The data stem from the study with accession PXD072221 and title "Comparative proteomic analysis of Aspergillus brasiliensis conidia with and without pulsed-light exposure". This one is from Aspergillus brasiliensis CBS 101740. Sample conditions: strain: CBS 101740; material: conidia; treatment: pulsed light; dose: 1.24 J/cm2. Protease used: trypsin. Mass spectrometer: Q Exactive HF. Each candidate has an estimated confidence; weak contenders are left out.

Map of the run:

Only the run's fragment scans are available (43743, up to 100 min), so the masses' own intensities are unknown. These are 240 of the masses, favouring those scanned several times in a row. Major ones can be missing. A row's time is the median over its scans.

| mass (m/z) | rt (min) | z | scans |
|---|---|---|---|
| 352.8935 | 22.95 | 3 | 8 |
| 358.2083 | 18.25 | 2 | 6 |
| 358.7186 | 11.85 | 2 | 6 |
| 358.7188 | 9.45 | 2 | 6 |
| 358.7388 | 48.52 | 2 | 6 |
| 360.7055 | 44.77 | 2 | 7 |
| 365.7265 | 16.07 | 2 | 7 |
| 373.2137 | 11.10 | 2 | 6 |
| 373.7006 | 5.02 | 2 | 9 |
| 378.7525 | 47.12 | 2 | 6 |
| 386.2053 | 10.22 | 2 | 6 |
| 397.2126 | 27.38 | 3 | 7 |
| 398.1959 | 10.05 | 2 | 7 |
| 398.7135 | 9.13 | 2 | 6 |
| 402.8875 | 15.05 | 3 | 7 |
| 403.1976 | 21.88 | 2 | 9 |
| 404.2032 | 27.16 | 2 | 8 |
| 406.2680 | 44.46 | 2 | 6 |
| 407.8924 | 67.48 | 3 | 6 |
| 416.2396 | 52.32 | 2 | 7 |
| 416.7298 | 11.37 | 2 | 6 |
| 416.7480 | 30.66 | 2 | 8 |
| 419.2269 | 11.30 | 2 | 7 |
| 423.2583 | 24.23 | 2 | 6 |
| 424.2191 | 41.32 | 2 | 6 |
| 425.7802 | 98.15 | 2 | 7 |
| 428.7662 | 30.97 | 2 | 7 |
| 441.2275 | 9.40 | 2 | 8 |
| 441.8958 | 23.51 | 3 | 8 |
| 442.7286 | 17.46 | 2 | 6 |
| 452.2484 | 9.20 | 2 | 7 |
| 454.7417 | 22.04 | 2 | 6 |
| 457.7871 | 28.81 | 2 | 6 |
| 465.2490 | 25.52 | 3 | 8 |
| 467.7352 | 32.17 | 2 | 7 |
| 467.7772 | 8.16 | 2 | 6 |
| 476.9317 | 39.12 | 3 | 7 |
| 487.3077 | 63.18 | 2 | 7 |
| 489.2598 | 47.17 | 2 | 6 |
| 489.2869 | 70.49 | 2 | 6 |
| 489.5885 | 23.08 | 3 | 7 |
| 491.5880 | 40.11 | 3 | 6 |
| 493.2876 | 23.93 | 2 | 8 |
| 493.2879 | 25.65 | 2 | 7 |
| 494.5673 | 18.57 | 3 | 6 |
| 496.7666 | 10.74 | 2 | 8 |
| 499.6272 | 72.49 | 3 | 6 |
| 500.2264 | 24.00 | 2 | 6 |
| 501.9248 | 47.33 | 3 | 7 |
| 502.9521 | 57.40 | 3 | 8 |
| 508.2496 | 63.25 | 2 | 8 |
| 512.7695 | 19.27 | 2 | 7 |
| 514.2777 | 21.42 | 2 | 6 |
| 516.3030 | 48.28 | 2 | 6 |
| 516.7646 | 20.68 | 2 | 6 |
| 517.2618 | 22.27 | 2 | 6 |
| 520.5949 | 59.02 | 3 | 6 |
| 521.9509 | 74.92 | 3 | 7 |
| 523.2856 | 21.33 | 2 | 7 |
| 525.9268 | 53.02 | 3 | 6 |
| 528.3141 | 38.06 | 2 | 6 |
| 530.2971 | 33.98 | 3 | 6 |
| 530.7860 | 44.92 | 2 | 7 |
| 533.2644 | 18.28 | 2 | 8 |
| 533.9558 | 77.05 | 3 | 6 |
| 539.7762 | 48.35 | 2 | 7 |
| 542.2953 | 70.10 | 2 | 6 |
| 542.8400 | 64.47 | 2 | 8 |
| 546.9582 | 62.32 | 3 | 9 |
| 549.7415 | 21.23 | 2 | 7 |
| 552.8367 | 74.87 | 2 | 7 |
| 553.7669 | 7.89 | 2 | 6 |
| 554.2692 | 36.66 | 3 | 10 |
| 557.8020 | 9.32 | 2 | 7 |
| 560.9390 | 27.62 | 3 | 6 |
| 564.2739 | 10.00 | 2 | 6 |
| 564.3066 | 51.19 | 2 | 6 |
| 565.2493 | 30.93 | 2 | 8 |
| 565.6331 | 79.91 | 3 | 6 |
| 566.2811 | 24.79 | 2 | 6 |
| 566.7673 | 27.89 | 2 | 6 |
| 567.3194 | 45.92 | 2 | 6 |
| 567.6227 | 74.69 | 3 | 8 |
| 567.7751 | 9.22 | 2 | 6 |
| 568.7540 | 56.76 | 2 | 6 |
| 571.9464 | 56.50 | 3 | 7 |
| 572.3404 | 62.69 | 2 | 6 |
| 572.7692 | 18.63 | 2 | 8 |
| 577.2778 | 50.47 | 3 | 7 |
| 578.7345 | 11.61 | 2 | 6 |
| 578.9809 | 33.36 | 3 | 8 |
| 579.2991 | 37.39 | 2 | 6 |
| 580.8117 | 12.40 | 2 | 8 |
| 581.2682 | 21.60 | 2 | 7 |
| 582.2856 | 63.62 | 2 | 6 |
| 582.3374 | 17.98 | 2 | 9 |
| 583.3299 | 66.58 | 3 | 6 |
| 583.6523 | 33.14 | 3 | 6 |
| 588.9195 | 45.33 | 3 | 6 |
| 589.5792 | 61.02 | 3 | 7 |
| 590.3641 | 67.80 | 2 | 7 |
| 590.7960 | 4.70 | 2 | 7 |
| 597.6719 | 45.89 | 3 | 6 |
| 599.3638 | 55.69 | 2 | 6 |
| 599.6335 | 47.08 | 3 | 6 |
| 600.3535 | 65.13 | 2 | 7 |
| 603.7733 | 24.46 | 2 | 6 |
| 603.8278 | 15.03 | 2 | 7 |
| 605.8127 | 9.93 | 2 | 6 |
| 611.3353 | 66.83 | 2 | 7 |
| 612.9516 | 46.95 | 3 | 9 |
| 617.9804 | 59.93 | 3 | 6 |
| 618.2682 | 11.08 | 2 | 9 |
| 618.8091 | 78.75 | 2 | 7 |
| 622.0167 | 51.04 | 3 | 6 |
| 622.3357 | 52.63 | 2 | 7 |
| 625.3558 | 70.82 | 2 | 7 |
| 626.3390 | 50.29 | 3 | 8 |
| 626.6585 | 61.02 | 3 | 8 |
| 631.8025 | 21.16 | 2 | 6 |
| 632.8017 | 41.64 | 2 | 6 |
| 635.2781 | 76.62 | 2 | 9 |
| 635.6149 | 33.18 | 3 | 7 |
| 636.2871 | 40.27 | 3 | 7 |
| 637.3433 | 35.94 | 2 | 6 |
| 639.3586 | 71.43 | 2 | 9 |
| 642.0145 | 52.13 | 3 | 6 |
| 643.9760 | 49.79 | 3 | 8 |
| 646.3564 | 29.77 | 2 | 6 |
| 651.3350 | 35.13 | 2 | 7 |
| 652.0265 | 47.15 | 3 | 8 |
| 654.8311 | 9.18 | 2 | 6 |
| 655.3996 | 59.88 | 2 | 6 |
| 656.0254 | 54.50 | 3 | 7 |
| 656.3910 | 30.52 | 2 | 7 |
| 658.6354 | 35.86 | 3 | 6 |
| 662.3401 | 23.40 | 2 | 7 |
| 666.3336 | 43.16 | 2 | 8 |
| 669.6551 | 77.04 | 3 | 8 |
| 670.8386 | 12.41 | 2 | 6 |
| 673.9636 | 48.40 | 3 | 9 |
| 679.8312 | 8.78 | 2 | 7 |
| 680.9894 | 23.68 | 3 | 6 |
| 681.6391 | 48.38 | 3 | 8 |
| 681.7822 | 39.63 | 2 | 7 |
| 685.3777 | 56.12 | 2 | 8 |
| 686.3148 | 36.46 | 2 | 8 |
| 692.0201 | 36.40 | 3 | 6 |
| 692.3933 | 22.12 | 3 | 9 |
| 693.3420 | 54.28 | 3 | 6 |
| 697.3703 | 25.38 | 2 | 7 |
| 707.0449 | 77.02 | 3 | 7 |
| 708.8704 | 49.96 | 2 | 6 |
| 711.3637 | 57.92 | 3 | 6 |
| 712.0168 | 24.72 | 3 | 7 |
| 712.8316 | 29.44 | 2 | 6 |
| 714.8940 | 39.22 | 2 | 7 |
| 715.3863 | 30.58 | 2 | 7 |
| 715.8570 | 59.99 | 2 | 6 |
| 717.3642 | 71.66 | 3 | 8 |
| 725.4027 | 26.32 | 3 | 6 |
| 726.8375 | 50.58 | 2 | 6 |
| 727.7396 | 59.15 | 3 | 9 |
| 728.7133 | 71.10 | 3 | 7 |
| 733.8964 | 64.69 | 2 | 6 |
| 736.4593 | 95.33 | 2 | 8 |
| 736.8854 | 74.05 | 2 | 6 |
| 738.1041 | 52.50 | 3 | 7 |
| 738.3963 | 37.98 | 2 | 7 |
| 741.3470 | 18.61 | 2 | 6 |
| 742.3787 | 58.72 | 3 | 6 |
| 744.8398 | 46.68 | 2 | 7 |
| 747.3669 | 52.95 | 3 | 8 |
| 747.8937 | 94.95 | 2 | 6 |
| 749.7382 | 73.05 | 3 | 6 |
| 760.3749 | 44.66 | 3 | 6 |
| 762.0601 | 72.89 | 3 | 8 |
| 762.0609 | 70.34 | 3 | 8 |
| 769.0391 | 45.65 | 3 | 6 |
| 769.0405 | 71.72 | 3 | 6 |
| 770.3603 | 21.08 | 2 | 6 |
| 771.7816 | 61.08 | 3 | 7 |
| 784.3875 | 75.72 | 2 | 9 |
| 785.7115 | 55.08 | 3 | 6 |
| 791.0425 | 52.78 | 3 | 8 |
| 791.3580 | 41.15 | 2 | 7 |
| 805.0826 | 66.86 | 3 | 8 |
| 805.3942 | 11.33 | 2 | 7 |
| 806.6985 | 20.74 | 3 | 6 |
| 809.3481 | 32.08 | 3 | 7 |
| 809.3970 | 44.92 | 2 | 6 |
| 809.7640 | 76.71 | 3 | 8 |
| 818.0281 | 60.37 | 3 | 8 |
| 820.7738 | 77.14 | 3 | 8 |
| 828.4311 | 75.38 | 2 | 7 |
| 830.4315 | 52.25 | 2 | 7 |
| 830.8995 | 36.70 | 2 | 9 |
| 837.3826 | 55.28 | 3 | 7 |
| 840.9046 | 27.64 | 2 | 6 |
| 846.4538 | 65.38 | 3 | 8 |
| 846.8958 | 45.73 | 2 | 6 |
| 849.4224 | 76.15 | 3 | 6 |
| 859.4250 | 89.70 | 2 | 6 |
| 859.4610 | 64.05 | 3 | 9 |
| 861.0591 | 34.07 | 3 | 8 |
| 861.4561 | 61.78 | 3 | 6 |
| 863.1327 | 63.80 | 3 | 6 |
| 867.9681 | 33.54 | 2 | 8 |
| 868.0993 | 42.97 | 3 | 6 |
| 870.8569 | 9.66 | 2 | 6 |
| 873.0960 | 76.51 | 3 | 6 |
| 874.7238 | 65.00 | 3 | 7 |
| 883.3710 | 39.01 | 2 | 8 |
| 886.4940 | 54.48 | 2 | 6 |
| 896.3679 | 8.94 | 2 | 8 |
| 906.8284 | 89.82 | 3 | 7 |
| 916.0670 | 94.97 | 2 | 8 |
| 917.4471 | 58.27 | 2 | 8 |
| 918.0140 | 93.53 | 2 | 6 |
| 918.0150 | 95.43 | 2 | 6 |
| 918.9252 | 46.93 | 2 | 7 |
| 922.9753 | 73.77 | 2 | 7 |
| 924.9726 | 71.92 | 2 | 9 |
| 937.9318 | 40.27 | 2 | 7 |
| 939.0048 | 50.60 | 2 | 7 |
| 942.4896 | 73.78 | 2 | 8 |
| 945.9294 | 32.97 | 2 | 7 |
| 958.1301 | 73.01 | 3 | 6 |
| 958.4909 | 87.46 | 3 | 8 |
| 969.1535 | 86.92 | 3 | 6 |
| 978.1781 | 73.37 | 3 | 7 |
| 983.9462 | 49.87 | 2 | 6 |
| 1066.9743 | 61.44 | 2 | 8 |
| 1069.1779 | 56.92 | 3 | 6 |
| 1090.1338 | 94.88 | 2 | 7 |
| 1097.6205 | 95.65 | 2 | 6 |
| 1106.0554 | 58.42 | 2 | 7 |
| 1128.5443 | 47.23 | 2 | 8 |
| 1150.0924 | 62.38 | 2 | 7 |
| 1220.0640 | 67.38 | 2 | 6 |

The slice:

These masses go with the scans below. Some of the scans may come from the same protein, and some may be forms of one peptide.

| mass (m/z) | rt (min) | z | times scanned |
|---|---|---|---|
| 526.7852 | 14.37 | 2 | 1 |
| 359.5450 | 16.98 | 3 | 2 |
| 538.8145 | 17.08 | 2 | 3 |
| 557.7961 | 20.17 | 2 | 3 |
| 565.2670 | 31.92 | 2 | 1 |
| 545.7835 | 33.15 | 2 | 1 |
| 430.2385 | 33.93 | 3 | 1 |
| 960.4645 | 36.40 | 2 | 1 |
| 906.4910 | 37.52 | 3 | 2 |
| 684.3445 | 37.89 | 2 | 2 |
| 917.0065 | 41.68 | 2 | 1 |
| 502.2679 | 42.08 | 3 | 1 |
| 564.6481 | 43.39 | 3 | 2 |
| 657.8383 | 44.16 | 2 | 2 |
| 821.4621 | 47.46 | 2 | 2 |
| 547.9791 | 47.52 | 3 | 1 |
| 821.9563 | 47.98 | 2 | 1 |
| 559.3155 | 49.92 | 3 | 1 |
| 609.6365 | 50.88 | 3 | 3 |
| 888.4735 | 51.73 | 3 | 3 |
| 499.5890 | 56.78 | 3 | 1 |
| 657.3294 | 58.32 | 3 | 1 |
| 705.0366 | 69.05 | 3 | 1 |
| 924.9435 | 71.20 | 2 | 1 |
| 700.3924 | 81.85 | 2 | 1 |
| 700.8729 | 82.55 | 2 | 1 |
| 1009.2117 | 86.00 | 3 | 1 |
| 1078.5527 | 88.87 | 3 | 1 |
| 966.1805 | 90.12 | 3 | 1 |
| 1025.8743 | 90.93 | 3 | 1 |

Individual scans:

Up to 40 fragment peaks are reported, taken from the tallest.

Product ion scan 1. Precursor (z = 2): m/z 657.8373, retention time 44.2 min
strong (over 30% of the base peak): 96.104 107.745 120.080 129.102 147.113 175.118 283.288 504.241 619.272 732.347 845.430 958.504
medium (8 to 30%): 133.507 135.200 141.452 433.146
Call: GANNLILDEAER
Match probability: 99%
Protein: T-complex protein 1 subunit delta (ASPBRDRAFT_116830, A0A1L9UVB0)
Fragment matches: 175.118 y1, 504.241 y4, 619.272 y5, 732.347 y6, 845.430 y7, 958.504 y8

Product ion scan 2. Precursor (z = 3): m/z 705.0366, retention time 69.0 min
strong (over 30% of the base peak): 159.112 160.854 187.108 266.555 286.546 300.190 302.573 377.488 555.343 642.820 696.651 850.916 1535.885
Call: SVLLISTDPAHNLSDAFGQK
Match probability: 60%
Close rivals: something else [40%]
Protein: ArsA/GET3 Anion-transporting ATPase-like domain-containing protein (ASPBRDRAFT_38502, A0A1L9UWV0), if the peptide is right
Fragment matches: 159.112 a2, 187.108 b2, 300.190 b3, 642.820 y12++, 850.916 y16++

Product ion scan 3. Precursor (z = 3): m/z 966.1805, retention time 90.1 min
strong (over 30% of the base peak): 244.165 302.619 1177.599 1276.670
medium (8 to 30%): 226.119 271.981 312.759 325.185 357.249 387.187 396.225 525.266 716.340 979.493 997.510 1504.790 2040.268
Call: ALDSLSEPLAPQVAEVVNSEFETLLPK
Match probability: 90%
Protein: Uncharacterized protein (ASPBRDRAFT_147034, A0A1L9UST2)
Fragment matches: 226.119 internal PQ, 244.165 y2, 325.185 internal PQV, 357.249 y3, 387.187 b4, 396.225 internal APQV, 525.266 internal PQVAE, 716.340 b7, 979.493 b10-H2O, 997.510 b10, 1177.599 y10, 1276.670 y11, 1504.790 y13

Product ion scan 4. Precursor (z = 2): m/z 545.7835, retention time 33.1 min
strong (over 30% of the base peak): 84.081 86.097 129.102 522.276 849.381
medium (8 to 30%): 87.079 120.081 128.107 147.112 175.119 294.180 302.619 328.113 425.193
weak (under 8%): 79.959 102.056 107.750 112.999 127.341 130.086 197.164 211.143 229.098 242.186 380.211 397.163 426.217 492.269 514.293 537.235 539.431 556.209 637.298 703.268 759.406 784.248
Call: KLPDDPMFK
Match probability: 99%
Protein: Citrate synthase (ASPBRDRAFT_45597, A0A1L9UC89)
Fragment matches: 84.081 imm. K-NH3, 86.097 imm. L/I, 120.081 imm. F, 129.102 y1-H2O, 130.086 y1-NH3, 147.112 y1, 242.186 b2, 294.180 y2, 328.113 internal PDD, 425.193 y7++, 522.276 y4, 556.209 internal PDDPM, 637.298 y5, 849.381 y7

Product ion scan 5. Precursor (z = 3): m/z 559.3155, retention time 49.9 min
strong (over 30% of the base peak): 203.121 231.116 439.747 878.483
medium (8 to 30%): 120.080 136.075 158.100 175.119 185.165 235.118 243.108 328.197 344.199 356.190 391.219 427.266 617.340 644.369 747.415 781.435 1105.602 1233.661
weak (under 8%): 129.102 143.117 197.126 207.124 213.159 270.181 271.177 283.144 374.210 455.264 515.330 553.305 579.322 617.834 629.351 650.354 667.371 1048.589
Call: MVLVGAGGIPHEQLVR
Match probability: 99%
Protein: mitochondrial processing peptidase (ASPBRDRAFT_52481, A0A1L9URW4)
Fragment matches: 175.119 y1, 185.165 internal VL-CO, 203.121 a2, 207.124 internal PH-CO, 213.159 internal VL, 231.116 b2, 235.118 internal PH, 243.108 internal GAGG, 270.181 internal LVG, 344.199 b3, 391.219 y6++, 439.747 y7++, 515.330 y4, 553.305 y10++, 617.340 y12++, 644.369 y5, 667.371 b8-H2O, 781.435 y6, 878.483 y7, 1048.589 y9, 1105.602 y10, 1233.661 y12

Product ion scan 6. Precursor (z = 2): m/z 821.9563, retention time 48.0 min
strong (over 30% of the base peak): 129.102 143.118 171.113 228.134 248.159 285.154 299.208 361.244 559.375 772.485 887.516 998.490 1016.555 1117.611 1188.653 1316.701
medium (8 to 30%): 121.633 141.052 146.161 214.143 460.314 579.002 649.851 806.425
Call: AVGVQATEN[+0.9840]GGVVVITK
Match probability: 99%
Protein: Ribosomal eL28/Mak16 domain-containing protein (ASPBRDRAFT_198802, A0A1L9UC31)
Fragment matches: 129.102 y1-H2O, 143.118 a2, 171.113 b2, 228.134 b3, 248.159 y2, 285.154 internal GVQ, 361.244 y3, 460.314 y4, 559.375 y5, 649.851 y13-H2O++, 772.485 y8, 887.516 y9, 1016.555 y10, 1117.611 y11, 1188.653 y12, 1316.701 y13

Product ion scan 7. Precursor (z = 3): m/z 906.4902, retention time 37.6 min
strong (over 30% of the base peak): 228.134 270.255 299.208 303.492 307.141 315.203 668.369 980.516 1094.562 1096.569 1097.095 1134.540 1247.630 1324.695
Call: AVGVQATENGGVVVITKNPNTPQQPAK
Match probability: 60%
Close rivals: something else [40%]
Protein: Ribosomal eL28/Mak16 domain-containing protein (ASPBRDRAFT_198802, A0A1L9UC31), if the peptide is right
Fragment matches: 228.134 b3, 315.203 y3, 668.369 y6, 980.516 y9, 1094.562 y10, 1096.569 y21++

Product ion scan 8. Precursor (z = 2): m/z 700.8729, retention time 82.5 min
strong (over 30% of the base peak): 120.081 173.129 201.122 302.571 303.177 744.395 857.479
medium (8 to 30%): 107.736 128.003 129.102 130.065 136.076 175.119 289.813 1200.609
Call: SIDDLINVLDQR
Match probability: 90%
Protein: Structural maintenance of chromosomes protein (ASPBRDRAFT_51932, A0A1L9UXG0)
Fragment matches: 173.129 a2, 175.119 y1, 201.122 b2, 303.177 y2, 744.395 y6, 857.479 y7, 1200.609 y10

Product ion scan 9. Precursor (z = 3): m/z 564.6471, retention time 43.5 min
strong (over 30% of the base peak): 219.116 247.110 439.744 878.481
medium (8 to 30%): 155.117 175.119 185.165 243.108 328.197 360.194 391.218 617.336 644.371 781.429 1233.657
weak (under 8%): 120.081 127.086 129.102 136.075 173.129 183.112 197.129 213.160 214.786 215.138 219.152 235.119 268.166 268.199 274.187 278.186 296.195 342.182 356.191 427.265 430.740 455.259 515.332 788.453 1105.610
Compared with scan 5, the neutral mass is about 15.99 Da heavier. Recurring here: scan 5's y5, y6, y6++, y7, y7++, y10, y12 and y12++. Moved by the same mass: that scan's b2 to 247.110, b3 to 360.194.
Call: M[+15.9949]VLVGAGGIPHEQLVR
Match probability: 99%
Protein: mitochondrial processing peptidase (ASPBRDRAFT_52481, A0A1L9URW4)
Fragment matches: 175.119 y1, 183.112 b2-CH4SO, 185.165 internal VL-CO, 213.160 internal VL, 219.116 a2, 235.119 internal PH, 243.108 internal GAGG, 247.110 b2, 268.166 internal GIP, 274.187 y2, 296.195 b3-CH4SO, 342.182 b3-H2O, 360.194 b3, 391.218 y6++, 430.740 y7-H2O++, 439.744 y7++, 515.332 y4, 617.336 y12++, 644.371 y5, 781.429 y6, 878.481 y7, 1105.610 y10, 1233.657 y12

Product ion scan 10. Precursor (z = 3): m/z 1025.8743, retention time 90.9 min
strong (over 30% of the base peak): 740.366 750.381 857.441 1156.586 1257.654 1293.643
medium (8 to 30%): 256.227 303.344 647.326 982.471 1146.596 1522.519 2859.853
Call: APGGQEPLPEGLFWLLLTGEIPTEQQVR
Match probability: 60%
Close rivals: something else [40%]
Protein: Citrate synthase (ASPBRDRAFT_45597, A0A1L9UC89), if the peptide is right
Fragment matches: 750.381 b8, 857.441 y7, 1146.596 b12, 1156.586 y10, 1257.654 y11, 1293.643 b13

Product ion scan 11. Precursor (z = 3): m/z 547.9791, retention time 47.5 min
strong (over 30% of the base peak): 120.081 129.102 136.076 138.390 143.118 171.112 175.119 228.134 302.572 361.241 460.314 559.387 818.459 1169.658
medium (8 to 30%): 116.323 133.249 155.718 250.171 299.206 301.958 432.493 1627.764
Against scan 6, this peptide measures about 0.98 Da lighter. Recurring here: scan 6's b2, b3, y3, y4 and y5.
Call: AVGVQATENGGVVVITK
Match probability: 90%
Protein: Ribosomal eL28/Mak16 domain-containing protein (ASPBRDRAFT_198802, A0A1L9UC31)
Fragment matches: 129.102 y1-H2O, 143.118 a2, 171.112 b2, 228.134 b3, 361.241 y3, 460.314 y4, 559.387 y5, 1169.658 y12-H2O

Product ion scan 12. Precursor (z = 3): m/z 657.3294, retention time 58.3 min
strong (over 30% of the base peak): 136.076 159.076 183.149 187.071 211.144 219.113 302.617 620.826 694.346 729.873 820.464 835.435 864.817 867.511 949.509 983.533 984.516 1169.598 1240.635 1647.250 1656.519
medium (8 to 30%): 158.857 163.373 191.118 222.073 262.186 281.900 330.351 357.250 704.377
Call: GEDPLAFAGEYGSRPLYK
Match probability: 90%
Protein: Eukaryotic translation initiation factor 3 subunit L (ASPBRDRAFT_65600, A0A1L9UJP0)
Fragment matches: 136.076 imm. Y, 159.076 a2, 187.071 b2, 620.826 y11++, 694.346 y12++, 729.873 y13++, 820.464 y7, 983.533 y8, 1169.598 y10, 1240.635 y11

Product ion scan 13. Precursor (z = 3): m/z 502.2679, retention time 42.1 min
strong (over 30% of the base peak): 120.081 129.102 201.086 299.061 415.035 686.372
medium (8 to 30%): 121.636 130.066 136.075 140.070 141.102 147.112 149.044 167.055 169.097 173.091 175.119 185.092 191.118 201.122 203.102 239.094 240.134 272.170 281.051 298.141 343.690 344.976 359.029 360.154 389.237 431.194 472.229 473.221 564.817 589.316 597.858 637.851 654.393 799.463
Call: ETFAEKLPAEIEK
Match probability: 99%
Protein: Citrate synthase (ASPBRDRAFT_45597, A0A1L9UC89)
Fragment matches: 120.081 imm. F, 129.102 y1-H2O, 130.066 y2-NH3++, 147.112 y1, 203.102 a2, 298.141 internal PAE, 343.690 y6++, 360.154 b3-H2O, 389.237 y3, 431.194 b4-H2O, 589.316 y5, 637.851 y11++, 686.372 y6, 799.463 y7

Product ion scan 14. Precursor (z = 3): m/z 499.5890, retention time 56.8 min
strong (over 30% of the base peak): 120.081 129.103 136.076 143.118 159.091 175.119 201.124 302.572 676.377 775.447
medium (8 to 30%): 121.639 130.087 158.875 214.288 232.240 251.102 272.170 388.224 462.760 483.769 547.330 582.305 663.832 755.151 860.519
Call: AVYDSWVEKFPR
Match probability: 99%
Protein: Uncharacterized protein (ASPBRDRAFT_147034, A0A1L9UST2)
Fragment matches: 120.081 imm. F, 136.076 imm. Y, 143.118 a2, 159.091 imm. W, 175.119 y1, 272.170 y2, 388.224 y6++, 547.330 y4, 582.305 y9++, 663.832 y10++, 676.377 y5, 775.447 y6

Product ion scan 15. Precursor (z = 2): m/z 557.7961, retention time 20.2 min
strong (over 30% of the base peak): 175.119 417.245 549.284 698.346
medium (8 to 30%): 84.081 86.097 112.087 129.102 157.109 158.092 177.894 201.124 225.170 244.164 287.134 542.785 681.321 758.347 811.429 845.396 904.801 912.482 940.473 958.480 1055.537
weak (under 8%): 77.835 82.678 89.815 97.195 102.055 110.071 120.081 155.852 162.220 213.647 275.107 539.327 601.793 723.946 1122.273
Call: RLSPEDIER
Match probability: 99%
Protein: mitochondrial processing peptidase (ASPBRDRAFT_52481, A0A1L9URW4)
Fragment matches: 86.097 imm. L/I, 102.055 imm. E, 112.087 imm. R-NH3, 157.109 y1-H2O, 158.092 y1-NH3, 175.119 y1, 201.124 internal LS, 287.134 y2-NH3, 417.245 y3, 549.284 precursor-NH3++, 681.321 b6-NH3, 698.346 b6, 811.429 b7, 845.396 y7, 912.482 a8, 940.473 b8, 958.480 y8

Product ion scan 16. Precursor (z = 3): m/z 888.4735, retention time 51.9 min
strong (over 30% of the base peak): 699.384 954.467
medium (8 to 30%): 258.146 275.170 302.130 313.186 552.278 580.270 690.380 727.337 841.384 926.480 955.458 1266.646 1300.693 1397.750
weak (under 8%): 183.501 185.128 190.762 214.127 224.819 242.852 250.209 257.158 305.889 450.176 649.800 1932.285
Call: LAEEHFGGLPSKPPTSAALALTAEQK
Match probability: 90%
Protein: mitochondrial processing peptidase (ASPBRDRAFT_52481, A0A1L9URW4)
Fragment matches: 185.128 b2, 257.158 y2-H2O, 258.146 y2-NH3, 275.170 y2, 313.186 internal PSK, 552.278 a5, 580.270 b5, 690.380 y14-H2O++, 699.384 y14++, 727.337 b6, 841.384 b8, 954.467 b9, 1266.646 b12, 1300.693 y13, 1397.750 y14

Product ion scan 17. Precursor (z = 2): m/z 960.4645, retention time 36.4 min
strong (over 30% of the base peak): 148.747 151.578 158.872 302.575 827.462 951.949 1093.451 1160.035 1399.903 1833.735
Call: NSGGGSQFSRDPLNLENK
Match probability: 60%
Close rivals: something else [40%]
Protein: Ribosomal eL28/Mak16 domain-containing protein (ASPBRDRAFT_198802, A0A1L9UC31), if the peptide is right
Fragment matches: 827.462 y7, 951.949 precursor-NH3++, 1093.451 b11

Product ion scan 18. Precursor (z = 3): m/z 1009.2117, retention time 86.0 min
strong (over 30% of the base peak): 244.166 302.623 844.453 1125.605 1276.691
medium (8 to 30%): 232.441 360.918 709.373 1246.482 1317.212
Call: KALDSLSEPLAPQVAEVVNSEFETLLPK at M+1
Match probability: 60%
Close rivals: something else [40%]
Protein: Uncharacterized protein (ASPBRDRAFT_147034, A0A1L9UST2), if the peptide is right
Fragment matches: 244.166 y2, 844.453 b8, 1125.605 b11, 1276.691 y11

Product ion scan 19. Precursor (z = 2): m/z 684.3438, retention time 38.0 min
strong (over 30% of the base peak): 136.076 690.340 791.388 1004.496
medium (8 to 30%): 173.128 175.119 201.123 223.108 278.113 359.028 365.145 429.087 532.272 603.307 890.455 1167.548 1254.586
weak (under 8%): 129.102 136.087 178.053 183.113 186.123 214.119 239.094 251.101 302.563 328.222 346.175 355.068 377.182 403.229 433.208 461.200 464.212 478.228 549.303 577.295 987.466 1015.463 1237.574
Call: LSYNVTSAEVER
Match probability: 99%
Protein: mitochondrial processing peptidase (ASPBRDRAFT_52481, A0A1L9URW4)
Fragment matches: 136.076 imm. Y, 173.128 a2, 175.119 y1, 183.113 b2-H2O, 186.123 internal NV-CO, 201.123 b2, 214.119 internal NV, 223.108 internal SY-CO, 251.101 internal SY, 278.113 internal YN, 346.175 b3-H2O, 365.145 internal SYN, 377.182 internal YNV, 403.229 y3, 461.200 b4-NH3, 464.212 internal SYNV, 478.228 b4, 532.272 y4, 549.303 a5, 577.295 b5, 603.307 y5, 690.340 y6, 791.388 y7, 890.455 y8, 987.466 y9-NH3, 1004.496 y9, 1237.574 y11-NH3, 1254.586 y11

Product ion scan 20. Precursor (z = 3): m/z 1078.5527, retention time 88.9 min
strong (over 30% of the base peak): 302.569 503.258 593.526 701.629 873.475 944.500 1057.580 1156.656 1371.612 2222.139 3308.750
Call: M[+15.9949]LVDLSAAQDVEAGDGTTSVVVIAGSLLGAAER at M+2
Match probability: 60%
Close rivals: something else [40%]
Protein: T-complex protein 1 subunit delta (ASPBRDRAFT_116830, A0A1L9UVB0), if the peptide is right
Fragment matches: 503.258 y5, 873.475 y9, 944.500 y10, 1057.580 y11, 1156.656 y12

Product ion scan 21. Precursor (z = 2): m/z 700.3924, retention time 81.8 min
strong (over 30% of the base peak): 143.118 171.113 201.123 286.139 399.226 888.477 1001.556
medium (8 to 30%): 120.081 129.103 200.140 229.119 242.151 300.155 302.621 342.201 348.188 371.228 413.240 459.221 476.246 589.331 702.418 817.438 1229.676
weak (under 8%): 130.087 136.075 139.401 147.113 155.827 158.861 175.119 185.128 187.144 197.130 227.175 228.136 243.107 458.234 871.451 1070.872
Call: AVDILADILQNSK
Match probability: 99%
Protein: mitochondrial processing peptidase (ASPBRDRAFT_52481, A0A1L9URW4)
Fragment matches: 129.103 y1-H2O, 130.087 y1-NH3, 143.118 a2, 147.113 y1, 171.113 b2, 185.128 internal LA, 201.123 internal DI-CO, 227.175 internal IL, 229.119 internal DI, 242.151 internal LQ, 243.107 internal QN, 286.139 b3, 300.155 internal LAD, 342.201 internal DIL, 348.188 y3, 371.228 a4, 399.226 b4, 413.240 internal DILA, 458.234 y4-H2O, 459.221 y4-NH3, 476.246 y4, 589.331 y5, 702.418 y6, 817.438 y7, 871.451 y8-NH3, 888.477 y8, 1001.556 y9, 1229.676 y11

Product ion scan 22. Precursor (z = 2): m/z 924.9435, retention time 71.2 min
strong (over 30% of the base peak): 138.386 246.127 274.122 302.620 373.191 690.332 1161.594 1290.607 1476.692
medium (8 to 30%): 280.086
Call: C[+57.0215]LVWEGSVLDSEEGIR
Match probability: 90%
Protein: Citrate synthase (ASPBRDRAFT_45597, A0A1L9UC89)
Fragment matches: 246.127 a2, 274.122 b2, 373.191 b3, 690.332 y6, 1161.594 y11, 1290.607 y12, 1476.692 y13

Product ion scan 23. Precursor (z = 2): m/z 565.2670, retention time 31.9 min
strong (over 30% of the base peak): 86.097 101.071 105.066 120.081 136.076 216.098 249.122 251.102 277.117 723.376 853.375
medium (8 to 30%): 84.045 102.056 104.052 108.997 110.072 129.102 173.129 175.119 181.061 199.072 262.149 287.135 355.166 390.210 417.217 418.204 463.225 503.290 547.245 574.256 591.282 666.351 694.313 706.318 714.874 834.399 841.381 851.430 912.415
Call: DYQGYIQSR
Match probability: 99%
Protein: Uncharacterized protein (ASPBRDRAFT_147034, A0A1L9UST2)
Fragment matches: 84.045 imm. Q-NH3, 86.097 imm. L/I, 101.071 imm. Q, 136.076 imm. Y, 175.119 y1, 251.102 a2, 262.149 y2, 390.210 y3, 417.217 y7-H2O++, 503.290 y4, 666.351 y5, 723.376 y6, 834.399 y7-NH3, 851.430 y7

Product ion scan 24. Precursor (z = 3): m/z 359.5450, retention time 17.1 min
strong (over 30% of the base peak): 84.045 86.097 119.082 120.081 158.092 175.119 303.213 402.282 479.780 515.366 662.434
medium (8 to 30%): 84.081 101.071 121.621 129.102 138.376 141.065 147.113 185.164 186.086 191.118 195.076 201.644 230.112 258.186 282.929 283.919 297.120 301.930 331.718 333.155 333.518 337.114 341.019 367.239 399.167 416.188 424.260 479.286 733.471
Call: TQNAFLVKR
Match probability: 99%
Protein: Ribosomal eL28/Mak16 domain-containing protein (ASPBRDRAFT_198802, A0A1L9UC31)
Fragment matches: 84.045 imm. Q-NH3, 84.081 imm. K-NH3, 86.097 imm. L/I, 101.071 imm. Q, 120.081 imm. F, 158.092 y1-NH3, 175.119 y1, 186.086 internal NA, 201.644 y3++, 230.112 b2, 258.186 y4++, 303.213 y2, 331.718 y5++, 333.155 internal NAF, 367.239 y6++, 402.282 y3, 424.260 y7++, 479.780 y8-NH3++, 515.366 y4, 662.434 y5, 733.471 y6

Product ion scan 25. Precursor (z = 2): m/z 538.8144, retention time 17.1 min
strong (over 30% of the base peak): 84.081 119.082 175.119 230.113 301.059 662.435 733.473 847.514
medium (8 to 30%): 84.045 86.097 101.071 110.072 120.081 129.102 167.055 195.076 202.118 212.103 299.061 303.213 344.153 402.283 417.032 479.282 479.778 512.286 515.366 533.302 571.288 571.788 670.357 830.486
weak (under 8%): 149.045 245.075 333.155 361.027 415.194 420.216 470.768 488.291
The same neutral mass as scan 24, at another charge and at about the same time. Shared peaks include that scan's b2, y1, y2, y3, y4, y5 and y6.
Call: TQNAFLVKR
Match probability: 99%
Protein: Ribosomal eL28/Mak16 domain-containing protein (ASPBRDRAFT_198802, A0A1L9UC31)
Fragment matches: 84.045 imm. Q-NH3, 84.081 imm. K-NH3, 86.097 imm. L/I, 101.071 imm. Q, 120.081 imm. F, 175.119 y1, 202.118 a2, 212.103 b2-H2O, 230.113 b2, 303.213 y2, 333.155 internal NAF, 344.153 b3, 402.283 y3, 415.194 b4, 479.778 y8-NH3++, 488.291 y8++, 515.366 y4, 662.435 y5, 733.473 y6, 830.486 y7-NH3, 847.514 y7

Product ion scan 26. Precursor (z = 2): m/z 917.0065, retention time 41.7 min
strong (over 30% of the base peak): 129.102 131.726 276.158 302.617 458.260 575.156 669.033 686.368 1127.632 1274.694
Call: SLKETFAEKLPAEIEK
Match probability: 90%
Protein: Citrate synthase (ASPBRDRAFT_45597, A0A1L9UC89)
Fragment matches: 129.102 y1-H2O, 276.158 y2, 458.260 b4, 686.368 y6, 1127.632 y10, 1274.694 y11

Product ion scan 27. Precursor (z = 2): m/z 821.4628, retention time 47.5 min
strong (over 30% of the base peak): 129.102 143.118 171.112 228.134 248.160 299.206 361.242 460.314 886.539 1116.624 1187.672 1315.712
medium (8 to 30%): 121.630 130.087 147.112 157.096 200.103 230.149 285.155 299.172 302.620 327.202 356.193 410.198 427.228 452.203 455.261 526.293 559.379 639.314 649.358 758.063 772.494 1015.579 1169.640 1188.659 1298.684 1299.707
The same neutral mass as scan 11, in a different charge state and at about the same time. Shared peaks include that scan's b2, b3, y3, y4 and y5.
Call: AVGVQATENGGVVVITK
Match probability: 99%
Protein: Ribosomal eL28/Mak16 domain-containing protein (ASPBRDRAFT_198802, A0A1L9UC31)
Fragment matches: 129.102 y1-H2O, 130.087 y1-NH3, 143.118 a2, 147.112 y1, 157.096 internal VG, 171.112 b2, 200.103 internal QA, 228.134 b3, 230.149 y2-H2O, 248.160 y2, 285.155 internal GVQ, 299.172 internal VQA, 299.206 a4, 327.202 b4, 356.193 internal GVQA, 361.242 y3, 455.261 b5, 460.314 y4, 526.293 b6, 559.379 y5, 649.358 y13-H2O++, 772.494 y8, 886.539 y9, 1015.579 y10, 1116.624 y11, 1169.640 y12-H2O, 1187.672 y12, 1298.684 y13-NH3, 1315.712 y13

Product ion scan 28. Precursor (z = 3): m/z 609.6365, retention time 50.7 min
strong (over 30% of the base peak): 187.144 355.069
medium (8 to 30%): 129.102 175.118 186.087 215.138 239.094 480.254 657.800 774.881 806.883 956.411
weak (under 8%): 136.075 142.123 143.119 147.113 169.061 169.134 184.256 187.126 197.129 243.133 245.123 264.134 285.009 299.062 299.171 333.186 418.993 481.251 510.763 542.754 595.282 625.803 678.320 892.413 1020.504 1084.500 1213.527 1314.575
Call: TIGQITEKDVM[+15.9949]DFASR
Match probability: 99%
Protein: mitochondrial processing peptidase (ASPBRDRAFT_52481, A0A1L9URW4)
Fragment matches: 175.118 y1, 186.087 internal GQ, 187.144 a2, 197.129 b2-H2O, 215.138 b2, 245.123 y2-NH3, 299.171 internal IGQ, 333.186 y3, 480.254 y4, 542.754 y9++, 595.282 y5, 625.803 y11-CH4SO++, 657.800 y11++, 678.320 y6-CH4SO, 774.881 y14-CH4SO++, 806.883 y14++, 892.413 y8-CH4SO, 956.411 y8, 1020.504 y9-CH4SO, 1084.500 y9

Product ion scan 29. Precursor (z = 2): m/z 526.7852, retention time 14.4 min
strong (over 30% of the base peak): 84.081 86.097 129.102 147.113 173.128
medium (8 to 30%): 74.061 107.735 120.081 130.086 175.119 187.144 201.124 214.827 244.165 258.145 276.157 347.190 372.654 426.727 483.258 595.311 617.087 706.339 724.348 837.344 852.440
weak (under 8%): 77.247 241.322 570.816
Call: SLKETFAEK
Match probability: 99%
Protein: Citrate synthase (ASPBRDRAFT_45597, A0A1L9UC89)
Fragment matches: 74.061 imm. T, 84.081 imm. K-NH3, 86.097 imm. L/I, 120.081 imm. F, 129.102 y1-H2O, 130.086 y1-NH3, 147.113 y1, 173.128 a2, 201.124 b2, 258.145 y2-H2O, 276.157 y2, 347.190 y3, 426.727 y7++, 595.311 y5, 706.339 y6-H2O, 724.348 y6, 852.440 y7

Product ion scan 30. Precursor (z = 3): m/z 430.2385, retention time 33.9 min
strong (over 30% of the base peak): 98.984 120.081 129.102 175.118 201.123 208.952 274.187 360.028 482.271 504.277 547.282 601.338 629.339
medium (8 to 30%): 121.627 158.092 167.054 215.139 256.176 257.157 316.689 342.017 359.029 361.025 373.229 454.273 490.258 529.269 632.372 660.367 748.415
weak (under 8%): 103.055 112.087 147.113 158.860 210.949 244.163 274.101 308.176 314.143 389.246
Call: RVPEFIGSEVR
Match probability: 99%
Protein: mitochondrial processing peptidase (ASPBRDRAFT_52481, A0A1L9URW4)
Fragment matches: 112.087 imm. R-NH3, 120.081 b2-NH3++, 158.092 y1-NH3, 175.118 y1, 256.176 b2, 257.157 y2-NH3, 274.101 internal GSE, 274.187 y2, 454.273 a4, 482.271 b4, 490.258 y4, 529.269 y5-H2O, 547.282 y5, 629.339 b5, 660.367 y6

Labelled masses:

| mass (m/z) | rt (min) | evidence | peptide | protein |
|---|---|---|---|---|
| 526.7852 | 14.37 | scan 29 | SLKETFAEK | Citrate synthase (A0A1L9UC89) |
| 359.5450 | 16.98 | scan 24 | TQNAFLVKR | Ribosomal eL28/Mak16 domain-containing protein (A0A1L9UC31) |
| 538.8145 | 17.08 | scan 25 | TQNAFLVKR | Ribosomal eL28/Mak16 domain-containing protein (A0A1L9UC31) |
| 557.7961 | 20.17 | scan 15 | RLSPEDIER | mitochondrial processing peptidase (A0A1L9URW4) |
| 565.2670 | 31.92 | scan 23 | DYQGYIQSR | Uncharacterized protein (A0A1L9UST2) |
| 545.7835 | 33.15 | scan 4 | KLPDDPMFK | Citrate synthase (A0A1L9UC89) |
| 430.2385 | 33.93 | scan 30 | RVPEFIGSEVR | mitochondrial processing peptidase (A0A1L9URW4) |
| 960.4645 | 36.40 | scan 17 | NSGGGSQFSRDPLNLENK (uncertain) | Ribosomal eL28/Mak16 domain-containing protein (A0A1L9UC31), if the peptide is right |
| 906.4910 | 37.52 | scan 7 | AVGVQATENGGVVVITKNPNTPQQPAK (uncertain) | Ribosomal eL28/Mak16 domain-containing protein (A0A1L9UC31), if the peptide is right |
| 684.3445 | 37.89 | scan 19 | LSYNVTSAEVER | mitochondrial processing peptidase (A0A1L9URW4) |
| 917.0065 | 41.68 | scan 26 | SLKETFAEKLPAEIEK | Citrate synthase (A0A1L9UC89) |
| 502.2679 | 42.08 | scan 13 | ETFAEKLPAEIEK | Citrate synthase (A0A1L9UC89) |
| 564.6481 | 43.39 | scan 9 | M[+15.9949]VLVGAGGIPHEQLVR | mitochondrial processing peptidase (A0A1L9URW4) |
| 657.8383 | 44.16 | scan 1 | GANNLILDEAER | T-complex protein 1 subunit delta (A0A1L9UVB0) |
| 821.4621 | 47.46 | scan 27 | AVGVQATENGGVVVITK | Ribosomal eL28/Mak16 domain-containing protein (A0A1L9UC31) |
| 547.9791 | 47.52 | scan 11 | AVGVQATENGGVVVITK | Ribosomal eL28/Mak16 domain-containing protein (A0A1L9UC31) |
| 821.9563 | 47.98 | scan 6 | AVGVQATEN[+0.9840]GGVVVITK | Ribosomal eL28/Mak16 domain-containing protein (A0A1L9UC31) |
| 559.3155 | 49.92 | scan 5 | MVLVGAGGIPHEQLVR | mitochondrial processing peptidase (A0A1L9URW4) |
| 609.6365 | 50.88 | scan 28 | TIGQITEKDVM[+15.9949]DFASR | mitochondrial processing peptidase (A0A1L9URW4) |
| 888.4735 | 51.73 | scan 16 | LAEEHFGGLPSKPPTSAALALTAEQK | mitochondrial processing peptidase (A0A1L9URW4) |
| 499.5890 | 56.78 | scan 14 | AVYDSWVEKFPR | Uncharacterized protein (A0A1L9UST2) |
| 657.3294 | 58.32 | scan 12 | GEDPLAFAGEYGSRPLYK | Eukaryotic translation initiation factor 3 subunit L (A0A1L9UJP0) |
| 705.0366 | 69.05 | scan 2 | SVLLISTDPAHNLSDAFGQK (uncertain) | ArsA/GET3 Anion-transporting ATPase-like domain-containing protein (A0A1L9UWV0), if the peptide is right |
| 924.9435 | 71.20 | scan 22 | C[+57.0215]LVWEGSVLDSEEGIR | Citrate synthase (A0A1L9UC89) |
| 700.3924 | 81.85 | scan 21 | AVDILADILQNSK | mitochondrial processing peptidase (A0A1L9URW4) |
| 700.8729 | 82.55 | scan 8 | SIDDLINVLDQR | Structural maintenance of chromosomes protein (A0A1L9UXG0) |
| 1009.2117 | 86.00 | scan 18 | KALDSLSEPLAPQVAEVVNSEFETLLPK at M+1 (uncertain) | Uncharacterized protein (A0A1L9UST2), if the peptide is right |
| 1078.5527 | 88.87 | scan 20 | M[+15.9949]LVDLSAAQDVEAGDGTTSVVVIAGSLLGAAER at M+2 (uncertain) | T-complex protein 1 subunit delta (A0A1L9UVB0), if the peptide is right |
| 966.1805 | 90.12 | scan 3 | ALDSLSEPLAPQVAEVVNSEFETLLPK | Uncharacterized protein (A0A1L9UST2) |
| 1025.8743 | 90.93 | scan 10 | APGGQEPLPEGLFWLLLTGEIPTEQQVR (uncertain) | Citrate synthase (A0A1L9UC89), if the peptide is right |

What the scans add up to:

- Scans 3, 14 and 23: 3 peptides of Uncharacterized protein (ASPBRDRAFT_147034, A0A1L9UST2). These scans cover residues 126-134, 277-288 and 712-738 of its 833 residues. Scan 18 may belong here too.
- Scans 4, 13, 22, 26 and 29: 5 peptides of Citrate synthase (ASPBRDRAFT_45597, A0A1L9UC89). These scans cover residues 41-56, 86-101 and 376-384 of its 474 residues. Scan 10 may belong here too.
- Scans 5, 9, 15, 16, 19, 21, 28 and 30: 7 peptides of mitochondrial processing peptidase (ASPBRDRAFT_52481, A0A1L9URW4). These scans cover residues 451-463, 537-589, 693-704 and 737-761 of its 794 residues.
- Scans 6, 11, 24, 25 and 27: 2 peptides of Ribosomal eL28/Mak16 domain-containing protein (ASPBRDRAFT_198802, A0A1L9UC31). These scans cover residues 16-24 and 55-71 of its 153 residues. Scans 7 and 17 may belong here too.